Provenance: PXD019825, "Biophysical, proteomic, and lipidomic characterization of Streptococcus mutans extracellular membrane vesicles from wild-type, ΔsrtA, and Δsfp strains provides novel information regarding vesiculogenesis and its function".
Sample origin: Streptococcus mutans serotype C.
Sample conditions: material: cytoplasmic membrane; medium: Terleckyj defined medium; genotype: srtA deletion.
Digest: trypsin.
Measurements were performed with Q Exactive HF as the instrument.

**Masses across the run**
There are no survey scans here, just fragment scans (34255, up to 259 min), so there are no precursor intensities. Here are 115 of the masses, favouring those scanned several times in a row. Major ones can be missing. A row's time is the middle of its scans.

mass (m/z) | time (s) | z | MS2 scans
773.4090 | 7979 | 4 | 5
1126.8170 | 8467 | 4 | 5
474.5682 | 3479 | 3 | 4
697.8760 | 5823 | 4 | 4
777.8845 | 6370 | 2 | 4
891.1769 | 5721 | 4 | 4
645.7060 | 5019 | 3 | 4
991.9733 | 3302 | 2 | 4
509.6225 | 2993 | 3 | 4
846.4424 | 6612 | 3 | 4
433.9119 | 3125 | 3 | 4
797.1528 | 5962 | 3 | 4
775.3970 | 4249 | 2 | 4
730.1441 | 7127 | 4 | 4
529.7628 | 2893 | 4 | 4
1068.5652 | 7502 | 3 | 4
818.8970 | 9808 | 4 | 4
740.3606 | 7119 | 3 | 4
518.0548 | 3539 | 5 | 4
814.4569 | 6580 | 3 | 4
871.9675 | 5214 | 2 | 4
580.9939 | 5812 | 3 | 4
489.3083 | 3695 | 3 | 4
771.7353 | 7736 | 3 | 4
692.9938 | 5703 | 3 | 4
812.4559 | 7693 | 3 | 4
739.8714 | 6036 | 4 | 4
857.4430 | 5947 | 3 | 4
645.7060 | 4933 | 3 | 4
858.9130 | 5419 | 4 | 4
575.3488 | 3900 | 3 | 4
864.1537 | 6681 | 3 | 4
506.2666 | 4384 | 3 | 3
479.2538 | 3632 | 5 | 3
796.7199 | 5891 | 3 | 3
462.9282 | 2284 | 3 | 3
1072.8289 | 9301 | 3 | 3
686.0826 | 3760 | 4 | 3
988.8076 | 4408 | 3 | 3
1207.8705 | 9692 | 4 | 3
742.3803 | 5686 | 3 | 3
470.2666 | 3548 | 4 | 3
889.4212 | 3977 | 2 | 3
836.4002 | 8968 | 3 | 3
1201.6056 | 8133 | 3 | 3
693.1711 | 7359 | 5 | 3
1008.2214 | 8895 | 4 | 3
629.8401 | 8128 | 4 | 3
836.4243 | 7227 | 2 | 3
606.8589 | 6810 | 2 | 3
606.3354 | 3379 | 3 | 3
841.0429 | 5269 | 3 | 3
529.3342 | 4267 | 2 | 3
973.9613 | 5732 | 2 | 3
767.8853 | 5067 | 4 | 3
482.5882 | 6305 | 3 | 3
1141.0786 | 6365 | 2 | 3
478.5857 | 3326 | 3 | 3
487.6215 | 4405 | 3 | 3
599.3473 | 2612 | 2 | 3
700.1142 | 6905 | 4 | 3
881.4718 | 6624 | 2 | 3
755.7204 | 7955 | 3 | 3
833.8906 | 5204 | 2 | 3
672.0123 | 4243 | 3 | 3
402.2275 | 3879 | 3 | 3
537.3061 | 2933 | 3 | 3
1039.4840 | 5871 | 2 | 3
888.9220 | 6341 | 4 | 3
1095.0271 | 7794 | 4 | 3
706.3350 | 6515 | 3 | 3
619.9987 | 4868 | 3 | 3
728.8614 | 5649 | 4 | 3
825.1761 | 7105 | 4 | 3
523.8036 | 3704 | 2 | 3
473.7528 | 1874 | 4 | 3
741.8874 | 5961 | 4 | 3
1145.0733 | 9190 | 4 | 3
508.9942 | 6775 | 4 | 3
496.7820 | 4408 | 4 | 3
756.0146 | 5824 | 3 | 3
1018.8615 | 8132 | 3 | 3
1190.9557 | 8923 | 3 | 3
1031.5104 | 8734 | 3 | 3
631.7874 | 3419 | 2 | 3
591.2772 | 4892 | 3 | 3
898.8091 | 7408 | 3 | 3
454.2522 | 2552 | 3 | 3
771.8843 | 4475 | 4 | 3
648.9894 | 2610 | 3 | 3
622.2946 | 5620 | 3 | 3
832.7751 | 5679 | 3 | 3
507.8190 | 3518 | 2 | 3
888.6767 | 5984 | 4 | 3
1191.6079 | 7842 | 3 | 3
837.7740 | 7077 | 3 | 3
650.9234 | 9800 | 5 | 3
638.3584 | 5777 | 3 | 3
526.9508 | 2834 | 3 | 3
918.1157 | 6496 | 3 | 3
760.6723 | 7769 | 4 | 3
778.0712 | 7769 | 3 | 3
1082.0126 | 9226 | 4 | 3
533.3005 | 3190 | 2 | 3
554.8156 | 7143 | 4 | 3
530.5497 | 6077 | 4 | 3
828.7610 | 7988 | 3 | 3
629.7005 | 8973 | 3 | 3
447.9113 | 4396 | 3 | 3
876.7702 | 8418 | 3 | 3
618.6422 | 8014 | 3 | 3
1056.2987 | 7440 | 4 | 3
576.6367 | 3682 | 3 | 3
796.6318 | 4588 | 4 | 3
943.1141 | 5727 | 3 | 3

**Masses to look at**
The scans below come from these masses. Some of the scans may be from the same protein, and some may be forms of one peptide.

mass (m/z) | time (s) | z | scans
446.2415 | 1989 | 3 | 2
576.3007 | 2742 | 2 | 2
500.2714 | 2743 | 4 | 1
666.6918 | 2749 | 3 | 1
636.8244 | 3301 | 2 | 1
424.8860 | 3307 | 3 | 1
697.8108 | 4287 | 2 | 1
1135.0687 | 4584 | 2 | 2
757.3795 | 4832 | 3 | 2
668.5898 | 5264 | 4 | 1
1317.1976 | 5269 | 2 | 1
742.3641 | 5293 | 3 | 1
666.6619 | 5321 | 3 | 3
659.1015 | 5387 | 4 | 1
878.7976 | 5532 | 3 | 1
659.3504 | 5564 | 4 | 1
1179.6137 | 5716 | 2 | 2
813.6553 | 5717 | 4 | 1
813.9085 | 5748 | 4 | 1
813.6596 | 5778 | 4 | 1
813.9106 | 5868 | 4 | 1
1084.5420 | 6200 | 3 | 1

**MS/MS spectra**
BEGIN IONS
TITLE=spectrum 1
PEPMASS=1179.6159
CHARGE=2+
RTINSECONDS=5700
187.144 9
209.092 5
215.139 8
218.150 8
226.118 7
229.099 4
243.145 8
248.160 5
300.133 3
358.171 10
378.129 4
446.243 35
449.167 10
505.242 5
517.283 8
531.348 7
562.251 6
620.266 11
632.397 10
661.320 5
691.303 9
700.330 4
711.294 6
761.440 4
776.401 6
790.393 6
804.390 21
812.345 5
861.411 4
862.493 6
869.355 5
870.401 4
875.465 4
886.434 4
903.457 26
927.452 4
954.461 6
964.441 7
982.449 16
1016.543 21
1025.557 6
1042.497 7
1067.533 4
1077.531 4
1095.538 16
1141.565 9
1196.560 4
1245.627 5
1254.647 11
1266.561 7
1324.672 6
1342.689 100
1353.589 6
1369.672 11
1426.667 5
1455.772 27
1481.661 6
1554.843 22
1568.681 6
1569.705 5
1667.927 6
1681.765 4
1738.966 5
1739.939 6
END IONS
Identified fragments:
* 248.16 = y2 +TK
* 531.35 = y5 +GLI
* 632.40 = y6 +T
* 761.44 = y7 +E
* 862.49 = y8 +T
* 1025.56 = y9 +Y
* 1245.63 = y11 +GY
* 1342.69 = y12 +P
* 1455.77 = y13 +I
* 1554.84 = y14 +V
* 1667.93 = y15 +I
* 1738.97 = y16 +A
* 243.15 = b2 +NK
* 358.17 = b3 +D
* 505.24 = b4 +F
* 620.27 = b5 +D
* 691.30 = b6 +A
* 804.39 = b7 +I
* 903.46 = b8 +V
* 1016.54 = b9 +I
* 1324.67 = y12-H2O
* 226.12 = b2-NH3
* 886.43 = b8-NH3
* 790.39 = b14-H2O++
* 875.47 = a8
* 187.14 = internal-IT-CO
* 215.14 = internal-IT
* 378.13 = internal-DFD
* 449.17 = internal-DFDA
* 711.29 = internal-PGYYTE
Proposed sequence: NKDFDAIVIPGYYTETGLITK [very strong]
From: ABC transporter substrate-binding protein (IGS65_000420, A0AAX1K2I9)

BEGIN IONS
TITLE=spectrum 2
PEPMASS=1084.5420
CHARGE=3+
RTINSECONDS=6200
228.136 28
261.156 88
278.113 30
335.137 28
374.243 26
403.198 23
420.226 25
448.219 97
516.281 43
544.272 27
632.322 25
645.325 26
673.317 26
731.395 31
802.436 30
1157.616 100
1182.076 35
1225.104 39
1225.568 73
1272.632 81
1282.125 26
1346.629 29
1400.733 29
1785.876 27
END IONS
Identified fragments:
* 261.16 = y2 +NK
* 374.24 = y3 +I
* 632.32 = y5 +EE
* 731.40 = y6 +V
* 802.44 = y7 +A
* 1157.62 = y11
* 1272.63 = y12 +N(+0.98)
* 1400.73 = y13 +K
* 1785.88 = y17
* 1225.10 = y24++
* 448.22 = b4
* 544.27 = b5-NH3
* 673.32 = b6-NH3
* 420.23 = a4
* 228.14 = internal-NL
* 278.11 = internal-YN
* 335.14 = internal-GYN
Proposed sequence: IGYNLELSGDVAAYGQAEKN(+0.98)GANLAVEEINK [strong]
From: ABC transporter substrate-binding protein (IGS65_000420, A0AAX1K2I9)

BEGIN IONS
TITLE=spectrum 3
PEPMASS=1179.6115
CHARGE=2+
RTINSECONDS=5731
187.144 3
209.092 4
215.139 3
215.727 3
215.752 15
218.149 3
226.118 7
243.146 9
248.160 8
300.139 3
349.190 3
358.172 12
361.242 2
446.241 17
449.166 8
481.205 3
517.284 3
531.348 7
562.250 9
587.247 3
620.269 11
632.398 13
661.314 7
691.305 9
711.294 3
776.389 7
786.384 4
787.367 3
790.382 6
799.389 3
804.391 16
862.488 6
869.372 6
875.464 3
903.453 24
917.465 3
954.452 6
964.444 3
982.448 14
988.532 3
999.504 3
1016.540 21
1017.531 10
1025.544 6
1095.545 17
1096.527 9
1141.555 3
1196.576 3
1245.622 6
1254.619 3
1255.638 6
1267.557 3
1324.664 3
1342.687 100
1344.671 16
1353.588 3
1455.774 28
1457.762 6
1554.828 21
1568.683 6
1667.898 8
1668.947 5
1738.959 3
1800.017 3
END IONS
Same precursor as scan 1. Shared peaks include that scan's y8, y9, y11, y12, y13, y14, y15 and y16.
Identified fragments:
* 248.16 = y2 +TK
* 361.24 = y3 +I
* 531.35 = y5 +GL
* 632.40 = y6 +T
* 862.49 = y8 +TE
* 1025.54 = y9 +Y
* 1245.62 = y11 +GY
* 1342.69 = y12 +P
* 1455.77 = y13 +I
* 1554.83 = y14 +V
* 1667.90 = y15 +I
* 1738.96 = y16 +A
* 243.15 = b2 +NK
* 358.17 = b3 +D
* 620.27 = b5 +FD
* 691.31 = b6 +A
* 804.39 = b7 +I
* 903.45 = b8 +V
* 1016.54 = b9 +I
* 799.39 = b14++
* 999.50 = b18++
* 1324.66 = y12-H2O
* 226.12 = b2-NH3
* 786.38 = b7-H2O
* 787.37 = b7-NH3
* 790.38 = b14-H2O++
* 776.39 = a7
* 875.46 = a8
* 187.14 = internal-IT-CO
* 215.14 = internal-IT
* 449.17 = internal-DFDA
* 481.21 = internal-PGYY
* 711.29 = internal-PGYYTE
Proposed sequence: NKDFDAIVIPGYYTETGLITK [very strong]
From: ABC transporter substrate-binding protein (IGS65_000420, A0AAX1K2I9)

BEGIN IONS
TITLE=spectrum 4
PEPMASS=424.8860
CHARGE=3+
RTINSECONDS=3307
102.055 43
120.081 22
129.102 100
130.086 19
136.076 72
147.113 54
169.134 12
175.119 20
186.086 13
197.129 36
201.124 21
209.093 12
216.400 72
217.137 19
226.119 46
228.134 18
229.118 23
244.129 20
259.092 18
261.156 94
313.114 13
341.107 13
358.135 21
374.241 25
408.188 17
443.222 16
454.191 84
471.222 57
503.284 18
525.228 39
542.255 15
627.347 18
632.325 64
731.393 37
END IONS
Relative to scan 2, this peptide measures about 1978.97 Da lighter. The peaks in common include that scan's y2, y3, y5 and y6.
Identified fragments:
* 147.11 = y1 +K
* 261.16 = y2 +N
* 374.24 = y3 +I
* 503.28 = y4 +E
* 632.33 = y5 +E
* 731.39 = y6 +V
* 358.14 = b4
* 471.22 = b5 +L
* 542.26 = b6 +A
* 129.10 = y1-H2O
* 130.09 = y1-NH3
* 244.13 = y2-NH3
* 341.11 = b4-NH3
* 454.19 = b5-NH3
* 525.23 = b6-NH3
* 443.22 = a5
* 186.09 = internal-AN
* 201.12 = internal-VE-CO
* 228.13 = internal-NL
* 229.12 = internal-VE
* 259.09 = internal-EE
* 102.06 = imm(E)
Proposed sequence: N(+0.98)GANLAVEEINK [moderate] / NGAN(+0.98)LAVEEINK [very weak]
The fragments leave the site open.
From: ABC transporter substrate-binding protein (IGS65_000420, A0AAX1K2I9)

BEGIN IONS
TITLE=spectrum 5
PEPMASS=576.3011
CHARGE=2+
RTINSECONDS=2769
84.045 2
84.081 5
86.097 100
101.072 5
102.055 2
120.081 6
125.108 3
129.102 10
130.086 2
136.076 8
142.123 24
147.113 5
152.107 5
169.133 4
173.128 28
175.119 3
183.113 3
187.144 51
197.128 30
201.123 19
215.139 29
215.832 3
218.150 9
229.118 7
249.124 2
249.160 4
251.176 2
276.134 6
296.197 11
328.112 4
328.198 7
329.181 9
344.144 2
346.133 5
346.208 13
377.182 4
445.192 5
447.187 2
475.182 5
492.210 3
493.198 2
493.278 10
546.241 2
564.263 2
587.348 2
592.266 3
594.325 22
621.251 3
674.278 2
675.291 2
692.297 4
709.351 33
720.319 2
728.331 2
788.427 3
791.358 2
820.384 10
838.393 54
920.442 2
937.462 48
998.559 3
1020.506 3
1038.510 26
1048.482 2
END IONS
Identified fragments:
* 147.11 = y1 +K
* 218.15 = y2 +A
* 346.21 = y3 +Q
* 493.28 = y4 +F
* 594.33 = y5 +T
* 709.35 = y6 +D
* 838.39 = y7 +E
* 937.46 = y8 +V
* 1038.51 = y9 +T
* 215.14 = b2 +IT
* 129.10 = y1-H2O
* 130.09 = y1-NH3
* 201.12 = y2-NH3
* 328.20 = y3-H2O
* 329.18 = y3-NH3
* 820.38 = y7-H2O
* 920.44 = y8-NH3
* 1020.51 = y9-H2O
* 197.13 = b2-H2O
* 296.20 = b3-H2O
* 187.14 = a2
* 229.12 = internal-VE
* 249.12 = internal-TF
* 276.13 = internal-FQ
* 344.14 = internal-VED
* 377.18 = internal-TFQ
* 445.19 = internal-TVED
* 492.21 = internal-DTFQ
* 84.05 = imm(E-H2O)
* 84.08 = imm(K-NH3)
* 86.10 = imm(L/I)
* 101.07 = imm(Q)
* 102.06 = imm(E)
* 120.08 = imm(F)
Proposed sequence: ITVEDTFQAK [very strong]
From: ABC transporter substrate-binding protein (IGS65_000420, A0AAX1K2I9)
Probable co-eluting peptide: YIQDHAPLSNAEVIR/3 at m/z 575.97, with y1 175.12, y5 587.35, b6 728.33, y7 788.43, y9 998.56

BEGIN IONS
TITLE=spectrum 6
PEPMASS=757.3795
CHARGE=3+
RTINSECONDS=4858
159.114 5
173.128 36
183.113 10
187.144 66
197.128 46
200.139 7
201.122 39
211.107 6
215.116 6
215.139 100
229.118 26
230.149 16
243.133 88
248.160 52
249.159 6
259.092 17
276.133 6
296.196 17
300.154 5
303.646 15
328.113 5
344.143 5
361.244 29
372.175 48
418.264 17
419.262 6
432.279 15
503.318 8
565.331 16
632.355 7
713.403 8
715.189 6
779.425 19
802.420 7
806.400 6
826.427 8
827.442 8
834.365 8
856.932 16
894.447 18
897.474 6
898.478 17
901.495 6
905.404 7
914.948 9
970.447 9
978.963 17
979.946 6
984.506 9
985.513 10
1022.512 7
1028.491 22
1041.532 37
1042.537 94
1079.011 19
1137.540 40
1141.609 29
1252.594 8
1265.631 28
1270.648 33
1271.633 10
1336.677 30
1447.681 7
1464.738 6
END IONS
Against scan 5, this peptide measures about 1118.53 Da heavier. Recurring here: scan 5's b2. Shifted by that mass: scan 5's y1 to 1265.63 (y11 here), y2 to 1336.68 (y12 here), y3 to 1464.74 (y13 here).
Identified fragments:
* 248.16 = y2 +TK
* 361.24 = y3 +L
* 432.28 = y4 +A
* 503.32 = y5 +A
* 632.36 = y6 +Q(+0.98)
* 779.43 = y7 +F
* 894.45 = y8 +D
* 1022.51 = y9 +Q
* 1137.54 = y10 +D
* 1265.63 = y11 +K
* 1336.68 = y12 +A
* 1464.74 = y13 +Q
* 856.93 = y15++ +TF
* 978.96 = y17++ +ED
* 1028.49 = y18++ +V
* 1079.01 = y19++ +T
* 215.14 = b2 +IT
* 806.40 = b7
* 230.15 = y2-H2O
* 1447.68 = y13-NH3
* 970.45 = y17-NH3++
* 197.13 = b2-H2O
* 296.20 = b3-H2O
* 187.14 = a2
* 173.13 = internal-TV-CO
* 183.11 = internal-TV-H2O
* 200.14 = internal-AK
* 201.12 = internal-TV
* 211.11 = internal-VE-H2O
* 229.12 = internal-VE
* 276.13 = internal-FQ
* 344.14 = internal-VED
Proposed sequence: ITVEDTFQAKDQDFQ(+0.98)AALTK [very strong]
From: ABC transporter substrate-binding protein (IGS65_000420, A0AAX1K2I9)

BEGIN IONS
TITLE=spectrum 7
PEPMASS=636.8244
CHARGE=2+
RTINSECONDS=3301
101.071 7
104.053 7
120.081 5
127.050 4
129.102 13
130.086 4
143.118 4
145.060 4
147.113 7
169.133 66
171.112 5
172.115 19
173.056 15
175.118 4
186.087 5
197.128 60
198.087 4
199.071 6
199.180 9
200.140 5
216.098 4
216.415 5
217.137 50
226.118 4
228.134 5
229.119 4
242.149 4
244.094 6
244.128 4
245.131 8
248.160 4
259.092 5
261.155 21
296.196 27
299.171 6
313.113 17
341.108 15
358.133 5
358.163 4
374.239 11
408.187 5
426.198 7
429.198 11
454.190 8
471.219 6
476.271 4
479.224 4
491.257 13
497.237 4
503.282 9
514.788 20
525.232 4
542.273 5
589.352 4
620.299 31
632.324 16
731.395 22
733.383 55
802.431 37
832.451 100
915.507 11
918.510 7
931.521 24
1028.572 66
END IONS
Compared with scan 2, this peptide measures about 1978.97 Da lighter. The peaks in common include that scan's y2, y3, y5, y6 and y7.
Identified fragments:
* 147.11 = y1 +K
* 261.16 = y2 +N
* 374.24 = y3 +I
* 503.28 = y4 +E
* 632.32 = y5 +E
* 731.40 = y6 +V
* 802.43 = y7 +A
* 915.51 = y8 +L
* 173.06 = b2 +N(+0.98)G
* 244.09 = b3 +A
* 358.13 = b4 +N
* 471.22 = b5 +L
* 129.10 = y1-H2O
* 130.09 = y1-NH3
* 244.13 = y2-NH3
* 341.11 = b4-NH3
* 454.19 = b5-NH3
* 525.23 = b6-NH3
* 145.06 = a2
* 216.10 = a3
* 299.17 = internal-ANL
* 358.16 = internal-VEE
* 429.20 = internal-AVEE
Proposed sequence: N(+0.98)GANLAVEEINK [very strong]
From: ABC transporter substrate-binding protein (IGS65_000420, A0AAX1K2I9)

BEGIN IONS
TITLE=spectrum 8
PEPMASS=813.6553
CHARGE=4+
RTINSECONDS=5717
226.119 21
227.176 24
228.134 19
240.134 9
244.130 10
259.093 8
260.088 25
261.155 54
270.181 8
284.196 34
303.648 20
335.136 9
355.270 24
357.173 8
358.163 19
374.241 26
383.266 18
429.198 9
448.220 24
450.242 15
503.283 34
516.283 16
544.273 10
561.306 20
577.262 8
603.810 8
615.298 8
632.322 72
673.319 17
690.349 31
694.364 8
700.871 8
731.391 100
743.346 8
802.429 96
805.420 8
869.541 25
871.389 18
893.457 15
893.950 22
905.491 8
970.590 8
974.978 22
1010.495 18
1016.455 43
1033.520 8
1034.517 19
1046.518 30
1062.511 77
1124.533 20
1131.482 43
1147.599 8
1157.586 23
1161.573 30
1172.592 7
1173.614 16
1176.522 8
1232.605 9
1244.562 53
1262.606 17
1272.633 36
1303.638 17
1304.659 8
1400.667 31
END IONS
Same neutral mass as scan 2, in a different charge state, but 8 min earlier. Shared peaks include that scan's b4, y2, y3, y5, y6, y7 and y12.
Identified fragments:
* 261.16 = y2 +NK
* 374.24 = y3 +I
* 503.28 = y4 +E
* 632.32 = y5 +E
* 731.39 = y6 +V
* 802.43 = y7 +A
* 1272.63 = y12
* 700.87 = y13++ +K
* 893.46 = y17++
* 974.98 = y18++ +Y
* 1010.50 = y19++ +A
* 448.22 = b4
* 561.31 = b5 +L
* 690.35 = b6 +E
* 1062.51 = b10
* 1161.57 = b11 +V
* 1232.61 = b12 +A
* 1303.64 = b13 +A
* 244.13 = y2-NH3
* 615.30 = y5-NH3
* 1172.59 = y23-H2O++
* 544.27 = b5-NH3
* 673.32 = b6-NH3
* 1034.52 = a10
* 228.13 = internal-NL
* 259.09 = internal-EE
* 260.09 = internal-SGD
* 284.20 = internal-LAV
* 335.14 = internal-GYN
* 429.20 = internal-AVEE
Proposed sequence: IGYNLELSGDVAAYGQAEKN(+0.98)GANLAVEEINK [strong] / IGYNLELSGDVAAYGQAEKNGAN(+0.98)LAVEEINK [very weak]
The fragments leave the site open.
From: ABC transporter substrate-binding protein (IGS65_000420, A0AAX1K2I9)

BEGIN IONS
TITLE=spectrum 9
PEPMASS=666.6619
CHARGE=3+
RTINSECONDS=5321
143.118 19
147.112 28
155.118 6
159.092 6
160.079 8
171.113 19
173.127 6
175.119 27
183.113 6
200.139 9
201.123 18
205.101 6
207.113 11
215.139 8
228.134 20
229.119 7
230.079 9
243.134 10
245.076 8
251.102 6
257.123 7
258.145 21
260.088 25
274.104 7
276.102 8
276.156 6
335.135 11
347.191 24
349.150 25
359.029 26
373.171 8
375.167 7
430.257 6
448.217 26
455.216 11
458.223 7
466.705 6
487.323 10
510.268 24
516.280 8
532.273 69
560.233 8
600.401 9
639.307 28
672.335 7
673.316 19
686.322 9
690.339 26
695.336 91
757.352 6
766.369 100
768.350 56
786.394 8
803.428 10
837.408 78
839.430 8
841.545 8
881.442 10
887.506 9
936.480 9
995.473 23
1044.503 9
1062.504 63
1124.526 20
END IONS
Against scan 8, the neutral mass is about 1253.63 Da lighter. Recurring here: scan 8's b4, b6 and b10.
Identified fragments:
* 147.11 = y1 +K
* 276.16 = y2 +E
* 347.19 = y3 +A
* 532.27 = y5 +GQ
* 695.34 = y6 +Y
* 766.37 = y7 +A
* 837.41 = y8 +A
* 936.48 = y9 +V
* 171.11 = b2 +IG
* 448.22 = b4 +YN
* 690.34 = b6 +LE
* 803.43 = b7 +L
* 1062.50 = b10 +SGD
* 258.15 = y2-H2O
* 458.22 = y4-NH3
* 672.34 = b6-H2O
* 673.32 = b6-NH3
* 786.39 = b7-NH3
* 1044.50 = b10-H2O
* 143.12 = a2
* 173.13 = internal-LS-CO
* 183.11 = internal-LS-H2O
* 200.14 = internal-NL-CO
* 201.12 = internal-LS
* 215.14 = internal-LE-CO
* 228.13 = internal-NL
* 243.13 = internal-LE
* 257.12 = internal-GQA
* 260.09 = internal-SGD
* 335.14 = internal-GYN
* 349.15 = internal-YGQ
* 373.17 = internal-LSGD
Proposed sequence: IGYNLELSGDVAAYGQAEK [strong]
From: ABC transporter substrate-binding protein (IGS65_000420, A0AAX1K2I9)

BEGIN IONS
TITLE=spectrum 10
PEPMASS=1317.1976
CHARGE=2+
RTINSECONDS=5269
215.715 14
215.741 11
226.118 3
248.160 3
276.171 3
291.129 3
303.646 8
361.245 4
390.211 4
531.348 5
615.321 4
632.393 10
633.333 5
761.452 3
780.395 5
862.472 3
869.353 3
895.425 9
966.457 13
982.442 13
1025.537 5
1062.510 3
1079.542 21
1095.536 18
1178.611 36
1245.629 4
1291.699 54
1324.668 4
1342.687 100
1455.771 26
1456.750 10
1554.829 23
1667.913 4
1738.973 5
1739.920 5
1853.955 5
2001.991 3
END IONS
Against scan 1, this peptide measures about 275.16 Da heavier. Shared peaks include that scan's y7, y9, y11, y12, y13, y14, y15 and y16. Moved by the same mass: scan 1's b3 to 633.33 (b5 here), b4 to 780.40 (b6 here), b5 to 895.43 (b7 here), b6 to 966.46 (b8 here), b7 to 1079.54 (b9 here).
Identified fragments:
* 248.16 = y2 +TK
* 361.25 = y3 +I
* 531.35 = y5 +GL
* 632.39 = y6 +T
* 761.45 = y7 +E
* 862.47 = y8 +T
* 1025.54 = y9 +Y
* 1245.63 = y11 +GY
* 1342.69 = y12 +P
* 1455.77 = y13 +I
* 1554.83 = y14 +V
* 1667.91 = y15 +I
* 1738.97 = y16 +A
* 1853.96 = y17 +D
* 276.17 = b2 +FK
* 390.21 = b3 +N
* 633.33 = b5 +KD
* 780.40 = b6 +F
* 895.43 = b7 +D
* 966.46 = b8 +A
* 1079.54 = b9 +I
* 1178.61 = b10 +V
* 1291.70 = b11 +I
* 2001.99 = b17
* 1324.67 = y12-H2O
* 615.32 = b5-H2O
* 1062.51 = b9-NH3
Proposed sequence: FKNKDFDAIVIPGYYTETGLITK [very strong]
From: ABC transporter substrate-binding protein (IGS65_000420, A0AAX1K2I9)

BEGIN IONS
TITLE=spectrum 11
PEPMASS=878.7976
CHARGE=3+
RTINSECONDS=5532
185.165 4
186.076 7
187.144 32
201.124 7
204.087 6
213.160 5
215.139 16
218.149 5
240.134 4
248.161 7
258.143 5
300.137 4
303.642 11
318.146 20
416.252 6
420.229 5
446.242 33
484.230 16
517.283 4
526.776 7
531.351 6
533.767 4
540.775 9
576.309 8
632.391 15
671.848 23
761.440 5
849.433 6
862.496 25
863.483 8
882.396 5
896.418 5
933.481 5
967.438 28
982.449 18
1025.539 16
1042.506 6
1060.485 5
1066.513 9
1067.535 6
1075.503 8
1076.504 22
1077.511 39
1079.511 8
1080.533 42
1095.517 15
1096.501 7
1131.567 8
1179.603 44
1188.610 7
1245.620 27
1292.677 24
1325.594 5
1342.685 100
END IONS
Compared with scan 10, this peptide measures about 0.99 Da heavier. Shared peaks include scan 10's y2, y5, y6, y7, y9, y11 and y12. Moved by the same mass: scan 10's b7 to 896.42, b8 to 967.44, b9 to 1080.53, b10 to 1179.60, b11 to 1292.68.
Identified fragments:
* 248.16 = y2 +TK
* 531.35 = y5 +GLI
* 632.39 = y6 +T
* 761.44 = y7 +E
* 862.50 = y8 +T
* 1025.54 = y9 +Y
* 1188.61 = y10 +Y
* 1245.62 = y11 +G
* 1342.69 = y12 +P
* 671.85 = y12++
* 896.42 = b7
* 967.44 = b8 +A
* 484.23 = b8++
* 1080.53 = b9 +I
* 540.78 = b9++
* 1179.60 = b10 +V
* 1292.68 = b11 +I
* 185.17 = internal-IV-CO
* 187.14 = internal-IT-CO
* 213.16 = internal-IV
* 215.14 = internal-IT
* 318.15 = internal-PGY
Proposed sequence: FKN(+0.98)KDFDAIVIPGYYTETGLITK [moderate]
From: ABC transporter substrate-binding protein (IGS65_000420, A0AAX1K2I9), if the peptide is right

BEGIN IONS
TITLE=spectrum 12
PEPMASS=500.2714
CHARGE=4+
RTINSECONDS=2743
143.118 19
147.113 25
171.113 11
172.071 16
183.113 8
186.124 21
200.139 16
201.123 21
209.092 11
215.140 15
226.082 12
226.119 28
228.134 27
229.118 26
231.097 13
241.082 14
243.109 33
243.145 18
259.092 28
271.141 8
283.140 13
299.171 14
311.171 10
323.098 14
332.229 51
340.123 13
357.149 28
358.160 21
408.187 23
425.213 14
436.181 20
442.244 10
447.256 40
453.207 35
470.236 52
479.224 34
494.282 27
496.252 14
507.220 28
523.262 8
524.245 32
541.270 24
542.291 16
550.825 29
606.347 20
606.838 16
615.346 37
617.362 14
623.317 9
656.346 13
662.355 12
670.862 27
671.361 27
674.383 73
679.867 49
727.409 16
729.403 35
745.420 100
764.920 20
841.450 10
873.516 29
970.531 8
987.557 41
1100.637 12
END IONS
Identified fragments:
* 147.11 = y1 +K
* 332.23 = y3 +GK
* 447.26 = y4 +D
* 617.36 = y6 +GI
* 674.38 = y7 +G
* 745.42 = y8 +A
* 873.52 = y9 +K
* 987.56 = y10 +N
* 494.28 = y10++
* 1100.64 = y11 +I
* 550.83 = y11++
* 615.35 = y12++ +E
* 679.87 = y13++ +E
* 729.40 = y14++ +V
* 764.92 = y15++ +A
* 172.07 = b2 +NG
* 243.11 = b3 +A
* 357.15 = b4 +N
* 470.24 = b5 +L
* 541.27 = b6 +A
* 727.41 = y8-H2O
* 970.53 = y10-NH3
* 606.84 = y12-NH3++
* 670.86 = y13-H2O++
* 226.08 = b3-NH3
* 340.12 = b4-NH3
* 453.21 = b5-NH3
* 523.26 = b6-H2O
* 524.25 = b6-NH3
* 623.32 = b7-NH3
* 442.24 = a5
* 143.12 = internal-AV-CO
* 171.11 = internal-AV
* 186.12 = internal-GK
* 200.14 = internal-KA
* 201.12 = internal-VE-CO
* 228.13 = internal-NL
* 229.12 = internal-VE
* 231.10 = internal-EE-CO
* 241.08 = internal-EE-H2O
* 243.15 = internal-NK
* 259.09 = internal-EE
* 299.17 = internal-ANL
* 358.16 = internal-VEE
* 671.36 = y13-H2O++ iso1
Proposed sequence: NGANLAVEEINKAGGIDGKK [very strong]
From: ABC transporter substrate-binding protein (IGS65_000420, A0AAX1K2I9)

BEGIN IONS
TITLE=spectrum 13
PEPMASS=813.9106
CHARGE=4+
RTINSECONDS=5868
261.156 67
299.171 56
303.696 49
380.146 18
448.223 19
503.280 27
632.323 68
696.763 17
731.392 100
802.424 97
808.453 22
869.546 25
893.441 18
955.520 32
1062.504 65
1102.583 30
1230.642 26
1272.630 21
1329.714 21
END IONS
Identified fragments:
* 261.16 = y2 +NK
* 503.28 = y4 +EI
* 632.32 = y5 +E
* 731.39 = y6 +V
* 802.42 = y7 +A
* 1272.63 = y12
* 893.44 = y17++
* 448.22 = b4
* 1062.50 = b10
* 299.17 = internal-ANL
Proposed sequence: IGYNLELSGDVAAYGQAEKN(+0.98)GANLAVEEINK with an M+1 precursor [moderate] / IGYNLELSGDVAAYGQAEKNGAN(+0.98)LAVEEINK with an M+1 precursor [very weak]
From: ABC transporter substrate-binding protein (IGS65_000420, A0AAX1K2I9)

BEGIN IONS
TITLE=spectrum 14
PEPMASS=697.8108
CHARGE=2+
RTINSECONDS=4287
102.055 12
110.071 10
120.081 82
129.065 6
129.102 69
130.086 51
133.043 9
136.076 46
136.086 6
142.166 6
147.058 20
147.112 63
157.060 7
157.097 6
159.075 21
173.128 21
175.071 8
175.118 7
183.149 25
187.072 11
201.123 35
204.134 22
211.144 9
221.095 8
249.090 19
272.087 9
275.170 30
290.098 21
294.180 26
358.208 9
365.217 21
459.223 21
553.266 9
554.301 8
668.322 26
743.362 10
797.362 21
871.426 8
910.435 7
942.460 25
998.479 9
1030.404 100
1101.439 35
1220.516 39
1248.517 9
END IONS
Identified fragments:
* 147.11 = y1 +K
* 294.18 = y2 +F
* 365.22 = y3 +A
* 743.36 = y7
* 871.43 = y8 +Q
* 942.46 = y9 +A
* 553.27 = y10++ +Y
* 175.07 = b2 +SS
* 290.10 = b3 +D
* 1030.40 = b10
* 1101.44 = b11 +A
* 1248.52 = b12 +F
* 129.10 = y1-H2O
* 130.09 = y1-NH3
* 157.06 = b2-H2O
* 272.09 = b3-H2O
* 1220.52 = a12
* 120.08 = imm(F)
* 136.08 = imm(Y)
Proposed sequence: SSDYAQGIADAFK with a sodium ion in place of a proton (+21.982 Da); the site is not settled [strong]
From: ABC transporter substrate-binding protein (IGS65_000420, A0AAX1K2I9)

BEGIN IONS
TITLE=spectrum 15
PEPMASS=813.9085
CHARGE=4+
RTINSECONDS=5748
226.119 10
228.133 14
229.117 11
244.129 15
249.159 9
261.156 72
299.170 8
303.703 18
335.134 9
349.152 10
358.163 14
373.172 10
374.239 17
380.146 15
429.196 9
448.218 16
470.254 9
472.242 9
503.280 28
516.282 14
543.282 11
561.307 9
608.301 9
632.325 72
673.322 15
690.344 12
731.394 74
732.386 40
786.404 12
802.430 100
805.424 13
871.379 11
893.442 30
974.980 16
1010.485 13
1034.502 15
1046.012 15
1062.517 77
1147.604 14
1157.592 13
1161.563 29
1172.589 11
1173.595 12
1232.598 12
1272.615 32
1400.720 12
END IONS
Identified fragments:
* 261.16 = y2 +NK
* 374.24 = y3 +I
* 503.28 = y4 +E
* 632.33 = y5 +E
* 731.39 = y6 +V
* 802.43 = y7 +A
* 1400.72 = y13
* 893.44 = y17++
* 974.98 = y18++ +Y
* 1010.49 = y19++ +A
* 1046.01 = y20++ +A
* 448.22 = b4
* 561.31 = b5 +L
* 690.34 = b6 +E
* 1062.52 = b10
* 1161.56 = b11 +V
* 1232.60 = b12 +A
* 244.13 = y2-NH3
* 1172.59 = y23-H2O++
* 1272.62 = y25-H2O++
* 673.32 = b6-NH3
* 786.40 = b7-NH3
* 228.13 = internal-NL
* 229.12 = internal-VE
* 299.17 = internal-ANL
* 335.13 = internal-GYN
* 349.15 = internal-YGQ
* 373.17 = internal-EKN(+0.98)
* 429.20 = internal-AVEE
Proposed sequence: IGYNLELSGDVAAYGQAEKN(+0.98)GANLAVEEINK with an M+1 precursor [moderate] / IGYNLELSGDVAAYGQAEKNGAN(+0.98)LAVEEINK with an M+1 precursor [very weak]
From: ABC transporter substrate-binding protein (IGS65_000420, A0AAX1K2I9)

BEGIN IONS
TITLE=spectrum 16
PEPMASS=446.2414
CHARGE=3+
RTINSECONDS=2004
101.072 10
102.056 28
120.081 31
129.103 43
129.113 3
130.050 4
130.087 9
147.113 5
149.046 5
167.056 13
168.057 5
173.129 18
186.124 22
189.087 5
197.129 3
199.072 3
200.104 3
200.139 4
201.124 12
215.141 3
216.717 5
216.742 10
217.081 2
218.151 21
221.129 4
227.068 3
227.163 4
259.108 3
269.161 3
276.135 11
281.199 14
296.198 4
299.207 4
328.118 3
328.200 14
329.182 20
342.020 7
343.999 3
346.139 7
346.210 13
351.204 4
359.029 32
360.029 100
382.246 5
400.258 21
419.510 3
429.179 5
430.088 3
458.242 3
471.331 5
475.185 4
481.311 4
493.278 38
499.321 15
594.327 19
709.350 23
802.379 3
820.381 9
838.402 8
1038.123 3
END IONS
Relative to scan 5, this peptide measures about 185.11 Da heavier. Shared peaks include scan 5's y1, y2, y3, y4, y5, y6 and y7. Shifted by that mass: scan 5's b2 to 400.26 (b4 here).
Identified fragments:
* 147.11 = y1 +K
* 218.15 = y2 +A
* 346.21 = y3 +Q
* 493.28 = y4 +F
* 594.33 = y5 +T
* 709.35 = y6 +D
* 838.40 = y7 +E
* 186.12 = b2 +GK
* 299.21 = b3 +I
* 400.26 = b4 +T
* 499.32 = b5 +V
* 129.10 = y1-H2O
* 130.09 = y1-NH3
* 200.14 = y2-H2O
* 201.12 = y2-NH3
* 328.20 = y3-H2O
* 329.18 = y3-NH3
* 820.38 = y7-H2O
* 281.20 = b3-H2O
* 382.25 = b4-H2O
* 481.31 = b5-H2O
* 471.33 = a5
* 189.09 = internal-DT-CO
* 197.13 = internal-IT-H2O
* 199.07 = internal-DT-H2O
* 200.10 = internal-QA
* 215.14 = internal-IT
* 217.08 = internal-DT
* 276.14 = internal-FQ
* 101.07 = imm(Q)
* 102.06 = imm(E)
* 120.08 = imm(F)
Proposed sequence: GKITVEDTFQAK [very strong]
From: ABC transporter substrate-binding protein (IGS65_000420, A0AAX1K2I9)

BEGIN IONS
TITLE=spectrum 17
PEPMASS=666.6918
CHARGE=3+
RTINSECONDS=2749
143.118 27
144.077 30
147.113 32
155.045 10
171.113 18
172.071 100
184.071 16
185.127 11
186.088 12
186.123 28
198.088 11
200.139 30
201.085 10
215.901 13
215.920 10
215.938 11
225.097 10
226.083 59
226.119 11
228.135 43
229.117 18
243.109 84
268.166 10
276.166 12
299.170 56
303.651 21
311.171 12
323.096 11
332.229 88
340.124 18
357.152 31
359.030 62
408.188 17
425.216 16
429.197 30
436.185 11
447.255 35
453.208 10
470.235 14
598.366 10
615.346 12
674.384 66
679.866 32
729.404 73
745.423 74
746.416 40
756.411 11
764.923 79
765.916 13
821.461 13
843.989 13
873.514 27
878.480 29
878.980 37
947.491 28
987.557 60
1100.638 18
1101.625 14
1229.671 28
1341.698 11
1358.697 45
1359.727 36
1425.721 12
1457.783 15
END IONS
Same neutral mass as scan 12, in a different charge state and at about the same time. The peaks in common include scan 12's y8, y9, y10, y11, y12++, y13++, y14++ and y15++.
Identified fragments:
* 147.11 = y1 +K
* 332.23 = y3 +GK
* 447.26 = y4 +D
* 674.38 = y7 +GGI
* 745.42 = y8 +A
* 873.51 = y9 +K
* 987.56 = y10 +N
* 1100.64 = y11 +I
* 615.35 = y12++ +E
* 679.87 = y13++ +E
* 1457.78 = y14 +V
* 729.40 = y14++
* 764.92 = y15++ +A
* 821.46 = y16++ +L
* 878.48 = y17++ +N
* 172.07 = b2 +NG
* 243.11 = b3 +A
* 357.15 = b4 +N
* 470.24 = b5 +L
* 1341.70 = y13-NH3
* 756.41 = y15-NH3++
* 155.05 = b2-NH3
* 225.10 = b3-H2O
* 226.08 = b3-NH3
* 340.12 = b4-NH3
* 453.21 = b5-NH3
* 144.08 = a2
* 143.12 = internal-AV-CO
* 171.11 = internal-AV
* 185.13 = internal-LA
* 186.09 = internal-AN
* 186.12 = internal-GK
* 200.14 = internal-KA
* 228.14 = internal-NL
* 229.12 = internal-VE
* 299.17 = internal-ANL
* 429.20 = internal-AVEE
* 878.98 = y17++ iso1
Proposed sequence: NGANLAVEEINKAGGIDGKK [very strong]
From: ABC transporter substrate-binding protein (IGS65_000420, A0AAX1K2I9)

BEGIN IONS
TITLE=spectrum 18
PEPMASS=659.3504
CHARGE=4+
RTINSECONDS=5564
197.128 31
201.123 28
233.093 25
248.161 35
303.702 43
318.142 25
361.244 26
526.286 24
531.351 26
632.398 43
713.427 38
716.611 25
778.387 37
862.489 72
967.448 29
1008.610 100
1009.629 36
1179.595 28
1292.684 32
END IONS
Relative to scan 10, the neutral mass is about 0.99 Da heavier. The peaks in common include scan 10's y2, y3, y5, y6 and y8. Moved by the same mass: scan 10's b8 to 967.45, b10 to 1179.60, b11 to 1292.68.
Identified fragments:
* 248.16 = y2 +TK
* 361.24 = y3 +I
* 531.35 = y5 +GL
* 632.40 = y6 +T
* 862.49 = y8 +TE
* 967.45 = b8
* 1179.60 = b10 +IV
* 1292.68 = b11 +I
* 318.14 = internal-PGY
Proposed sequence: FKN(+0.98)KDFDAIVIPGYYTETGLITK [moderate]
From: ABC transporter substrate-binding protein (IGS65_000420, A0AAX1K2I9), if the peptide is right

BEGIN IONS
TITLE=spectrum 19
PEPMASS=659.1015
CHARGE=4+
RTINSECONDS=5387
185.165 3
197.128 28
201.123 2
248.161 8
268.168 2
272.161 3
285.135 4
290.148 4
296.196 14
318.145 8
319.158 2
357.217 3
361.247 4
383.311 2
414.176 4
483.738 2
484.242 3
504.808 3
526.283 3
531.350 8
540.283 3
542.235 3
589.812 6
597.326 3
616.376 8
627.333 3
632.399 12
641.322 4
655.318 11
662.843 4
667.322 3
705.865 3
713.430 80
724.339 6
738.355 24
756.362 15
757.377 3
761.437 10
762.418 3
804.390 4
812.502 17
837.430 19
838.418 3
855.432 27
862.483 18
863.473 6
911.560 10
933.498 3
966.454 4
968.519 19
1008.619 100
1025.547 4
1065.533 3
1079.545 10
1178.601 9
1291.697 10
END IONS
Same neutral mass as scan 10, in a different charge state, but 2 min later. The peaks in common include that scan's b11, y2, y3, y5, y6, y7, y8 and y9.
Identified fragments:
* 248.16 = y2 +TK
* 361.25 = y3 +I
* 531.35 = y5 +GL
* 632.40 = y6 +T
* 761.44 = y7 +E
* 862.48 = y8 +T
* 1025.55 = y9 +Y
* 966.45 = b8
* 483.74 = b8++
* 1079.55 = b9 +I
* 540.28 = b9++
* 1178.60 = b10 +V
* 589.81 = b10++
* 1291.70 = b11 +I
* 662.84 = y12-H2O++
Proposed sequence: FKNKDFDAIVIPGYYTETGLITK [very strong]
From: ABC transporter substrate-binding protein (IGS65_000420, A0AAX1K2I9)
Probable co-eluting peptide: FHEAGITVIPVVPSVALAR/3 at m/z 659.38, with b2 285.14, b3 414.18, b5 542.24, y6 616.38, b6 655.32, y7 713.43, b7 756.36, b8 855.43, y9 911.56, b9 968.52, y10 1008.62

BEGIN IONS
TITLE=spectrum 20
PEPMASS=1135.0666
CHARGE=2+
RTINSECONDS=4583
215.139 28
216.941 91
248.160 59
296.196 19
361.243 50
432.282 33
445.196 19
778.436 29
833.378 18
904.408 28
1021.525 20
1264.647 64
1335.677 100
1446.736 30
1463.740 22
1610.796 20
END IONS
Compared with scan 6, the neutral mass is about 1.00 Da lighter. Shared peaks include that scan's b2, y2, y3 and y4. Moved by the same mass: that scan's y7 to 778.44, y9 to 1021.53, y11 to 1264.65, y12 to 1335.68, y13 to 1463.74.
Identified fragments:
* 248.16 = y2 +TK
* 361.24 = y3 +L
* 432.28 = y4 +A
* 778.44 = y7 +FQA
* 1021.53 = y9 +QD
* 1264.65 = y11 +KD
* 1335.68 = y12 +A
* 1463.74 = y13 +Q
* 1610.80 = y14 +F
* 215.14 = b2 +IT
* 1446.74 = y13-NH3
* 296.20 = b3-H2O
Proposed sequence: ITVEDTFQAKDQDFQAALTK [very strong]
From: ABC transporter substrate-binding protein (IGS65_000420, A0AAX1K2I9)

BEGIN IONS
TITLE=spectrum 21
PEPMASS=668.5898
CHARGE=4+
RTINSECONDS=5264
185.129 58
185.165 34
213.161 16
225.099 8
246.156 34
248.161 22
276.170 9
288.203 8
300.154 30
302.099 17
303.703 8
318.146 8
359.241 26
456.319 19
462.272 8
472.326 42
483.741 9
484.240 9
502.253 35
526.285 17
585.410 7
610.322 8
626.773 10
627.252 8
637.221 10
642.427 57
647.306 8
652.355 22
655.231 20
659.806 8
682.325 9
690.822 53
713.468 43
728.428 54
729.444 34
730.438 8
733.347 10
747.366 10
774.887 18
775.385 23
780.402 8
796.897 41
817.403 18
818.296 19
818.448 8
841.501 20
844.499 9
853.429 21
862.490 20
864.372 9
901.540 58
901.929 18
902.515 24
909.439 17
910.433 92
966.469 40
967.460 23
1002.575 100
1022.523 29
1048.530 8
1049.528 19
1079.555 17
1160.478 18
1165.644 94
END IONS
Identified fragments:
* 248.16 = y2 +TK
* 690.82 = y12++
* 747.37 = y13++ +I
* 796.90 = y14++ +V
* 853.43 = y15++ +I
* 276.17 = b2 +FK
* 780.40 = b6
* 966.47 = b8 +DA
* 483.74 = b8++
* 1079.56 = b9 +I
* 733.35 = b19+++
* 456.32 = y4-H2O
* 484.24 = b8++ iso1
Proposed sequence: FKNKDFDAIVIPGYYTETGLITK + a calcium ion in place of two protons (+37.947 Da) (site open) [weak]
From: ABC transporter substrate-binding protein (IGS65_000420, A0AAX1K2I9), if the peptide is right

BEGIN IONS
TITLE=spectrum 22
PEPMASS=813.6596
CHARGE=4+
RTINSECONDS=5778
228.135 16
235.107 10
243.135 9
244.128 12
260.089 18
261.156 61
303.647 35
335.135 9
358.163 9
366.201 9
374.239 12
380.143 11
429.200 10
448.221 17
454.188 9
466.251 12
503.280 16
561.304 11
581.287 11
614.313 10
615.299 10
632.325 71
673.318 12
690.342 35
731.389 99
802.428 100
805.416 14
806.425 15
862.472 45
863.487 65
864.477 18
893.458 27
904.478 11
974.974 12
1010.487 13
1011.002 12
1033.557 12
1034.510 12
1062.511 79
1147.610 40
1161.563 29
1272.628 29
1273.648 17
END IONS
The same neutral mass as scan 2, at another charge, but 7 min earlier. Shared peaks include that scan's b4, y2, y3, y5, y6, y7 and y12.
Identified fragments:
* 261.16 = y2 +NK
* 374.24 = y3 +I
* 503.28 = y4 +E
* 632.33 = y5 +E
* 731.39 = y6 +V
* 366.20 = y6++
* 802.43 = y7 +A
* 1272.63 = y12
* 893.46 = y17++
* 974.97 = y18++ +Y
* 1010.49 = y19++ +A
* 448.22 = b4
* 561.30 = b5 +L
* 690.34 = b6 +E
* 1062.51 = b10
* 1161.56 = b11 +V
* 244.13 = y2-NH3
* 243.14 = y4-H2O++
* 614.31 = y5-H2O
* 615.30 = y5-NH3
* 673.32 = b6-NH3
* 1034.51 = a10
* 228.14 = internal-NL
* 235.11 = internal-AY
* 260.09 = internal-SGD
* 335.14 = internal-GYN
* 358.16 = internal-VEE
* 429.20 = internal-AVEE
Proposed sequence: IGYNLELSGDVAAYGQAEKN(+0.98)GANLAVEEINK [moderate] / IGYNLELSGDVAAYGQAEKNGAN(+0.98)LAVEEINK [very weak]
The fragments leave the site open.
From: ABC transporter substrate-binding protein (IGS65_000420, A0AAX1K2I9)

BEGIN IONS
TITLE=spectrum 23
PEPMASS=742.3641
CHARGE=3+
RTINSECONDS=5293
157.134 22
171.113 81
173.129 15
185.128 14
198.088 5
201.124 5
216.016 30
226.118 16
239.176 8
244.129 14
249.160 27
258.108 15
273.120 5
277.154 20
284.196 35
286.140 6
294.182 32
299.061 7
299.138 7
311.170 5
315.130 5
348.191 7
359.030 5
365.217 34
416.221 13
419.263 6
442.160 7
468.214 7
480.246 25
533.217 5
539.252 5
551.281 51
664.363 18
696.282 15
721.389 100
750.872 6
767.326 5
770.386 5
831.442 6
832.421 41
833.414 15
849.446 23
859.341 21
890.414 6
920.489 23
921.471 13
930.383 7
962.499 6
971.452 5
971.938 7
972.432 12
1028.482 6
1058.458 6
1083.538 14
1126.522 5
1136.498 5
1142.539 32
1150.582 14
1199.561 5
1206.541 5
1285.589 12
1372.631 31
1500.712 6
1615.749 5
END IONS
Identified fragments:
* 294.18 = y2 +FK
* 365.22 = y3 +A
* 480.25 = y4 +D
* 551.28 = y5 +A
* 664.36 = y6 +I
* 721.39 = y7 +G
* 849.45 = y8 +Q
* 920.49 = y9 +A
* 1083.54 = y10 +Y
* 1285.59 = y12 +SD
* 1372.63 = y13 +S
* 1500.71 = y14 +K
* 750.87 = y14++
* 1615.75 = y15 +D
* 971.45 = y17++ +YY
* 171.11 = b2 +VA
* 284.20 = b3 +L
* 1142.54 = b10
* 277.15 = y2-NH3
* 348.19 = y3-NH3
* 831.44 = y8-H2O
* 832.42 = y8-NH3
* 416.22 = y8-H2O++
* 157.13 = internal-AL-CO
* 185.13 = internal-AL
* 244.13 = internal-DK
* 258.11 = internal-ADA
* 442.16 = internal-YYD
Proposed sequence: VALYYDKSSDYAQGIADAFK [very strong]
From: ABC transporter substrate-binding protein (IGS65_000420, A0AAX1K2I9)

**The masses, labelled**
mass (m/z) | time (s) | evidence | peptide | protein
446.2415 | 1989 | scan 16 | GKITVEDTFQAK | ABC transporter substrate-binding protein (A0AAX1K2I9)
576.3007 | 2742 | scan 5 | ITVEDTFQAK | ABC transporter substrate-binding protein (A0AAX1K2I9)
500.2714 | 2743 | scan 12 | NGANLAVEEINKAGGIDGKK | ABC transporter substrate-binding protein (A0AAX1K2I9)
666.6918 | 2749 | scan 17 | NGANLAVEEINKAGGIDGKK | ABC transporter substrate-binding protein (A0AAX1K2I9)
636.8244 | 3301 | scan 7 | N(+0.98)GANLAVEEINK | ABC transporter substrate-binding protein (A0AAX1K2I9)
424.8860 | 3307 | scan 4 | N(+0.98)GANLAVEEINK (site uncertain) | ABC transporter substrate-binding protein (A0AAX1K2I9)
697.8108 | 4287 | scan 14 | SSDYAQGIADAFK, carrying a sodium ion in place of a proton (+21.982 Da) at an undetermined site | ABC transporter substrate-binding protein (A0AAX1K2I9)
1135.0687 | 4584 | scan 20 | ITVEDTFQAKDQDFQAALTK | ABC transporter substrate-binding protein (A0AAX1K2I9)
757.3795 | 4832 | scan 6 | ITVEDTFQAKDQDFQ(+0.98)AALTK | ABC transporter substrate-binding protein (A0AAX1K2I9)
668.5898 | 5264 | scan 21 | FKNKDFDAIVIPGYYTETGLITK with a calcium ion in place of two protons (+37.947 Da) (unlocalised) (only a guess) | ABC transporter substrate-binding protein (A0AAX1K2I9), if the peptide is right
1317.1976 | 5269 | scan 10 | FKNKDFDAIVIPGYYTETGLITK | ABC transporter substrate-binding protein (A0AAX1K2I9)
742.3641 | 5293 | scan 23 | VALYYDKSSDYAQGIADAFK | ABC transporter substrate-binding protein (A0AAX1K2I9)
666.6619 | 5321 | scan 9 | IGYNLELSGDVAAYGQAEK | ABC transporter substrate-binding protein (A0AAX1K2I9)
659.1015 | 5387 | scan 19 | FKNKDFDAIVIPGYYTETGLITK | ABC transporter substrate-binding protein (A0AAX1K2I9)
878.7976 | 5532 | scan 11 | FKN(+0.98)KDFDAIVIPGYYTETGLITK (uncertain) | ABC transporter substrate-binding protein (A0AAX1K2I9), if the peptide is right
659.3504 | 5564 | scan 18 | FKN(+0.98)KDFDAIVIPGYYTETGLITK (uncertain) | ABC transporter substrate-binding protein (A0AAX1K2I9), if the peptide is right
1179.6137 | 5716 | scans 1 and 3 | NKDFDAIVIPGYYTETGLITK | ABC transporter substrate-binding protein (A0AAX1K2I9)
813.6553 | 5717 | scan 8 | IGYNLELSGDVAAYGQAEKN(+0.98)GANLAVEEINK (site uncertain) | ABC transporter substrate-binding protein (A0AAX1K2I9)
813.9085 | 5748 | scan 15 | IGYNLELSGDVAAYGQAEKN(+0.98)GANLAVEEINK with an M+1 precursor (uncertain) | ABC transporter substrate-binding protein (A0AAX1K2I9)
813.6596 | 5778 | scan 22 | IGYNLELSGDVAAYGQAEKN(+0.98)GANLAVEEINK (site uncertain) | ABC transporter substrate-binding protein (A0AAX1K2I9)
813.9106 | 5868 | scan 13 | IGYNLELSGDVAAYGQAEKN(+0.98)GANLAVEEINK with an M+1 precursor (uncertain) | ABC transporter substrate-binding protein (A0AAX1K2I9)
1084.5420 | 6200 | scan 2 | IGYNLELSGDVAAYGQAEKN(+0.98)GANLAVEEINK | ABC transporter substrate-binding protein (A0AAX1K2I9)

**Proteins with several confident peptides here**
- Scans 1, 2, 3, 4, 5, 6, 7, 8, 9, 10, 12, 13, 14, 15, 16, 17, 19, 20, 22 and 23: 11 peptides of ABC transporter substrate-binding protein (IGS65_000420, A0AAX1K2I9). These scans cover residues 42-80, 182-201 and 206-250 of its 390 residues. Scans 11, 18 and 21 may belong here too.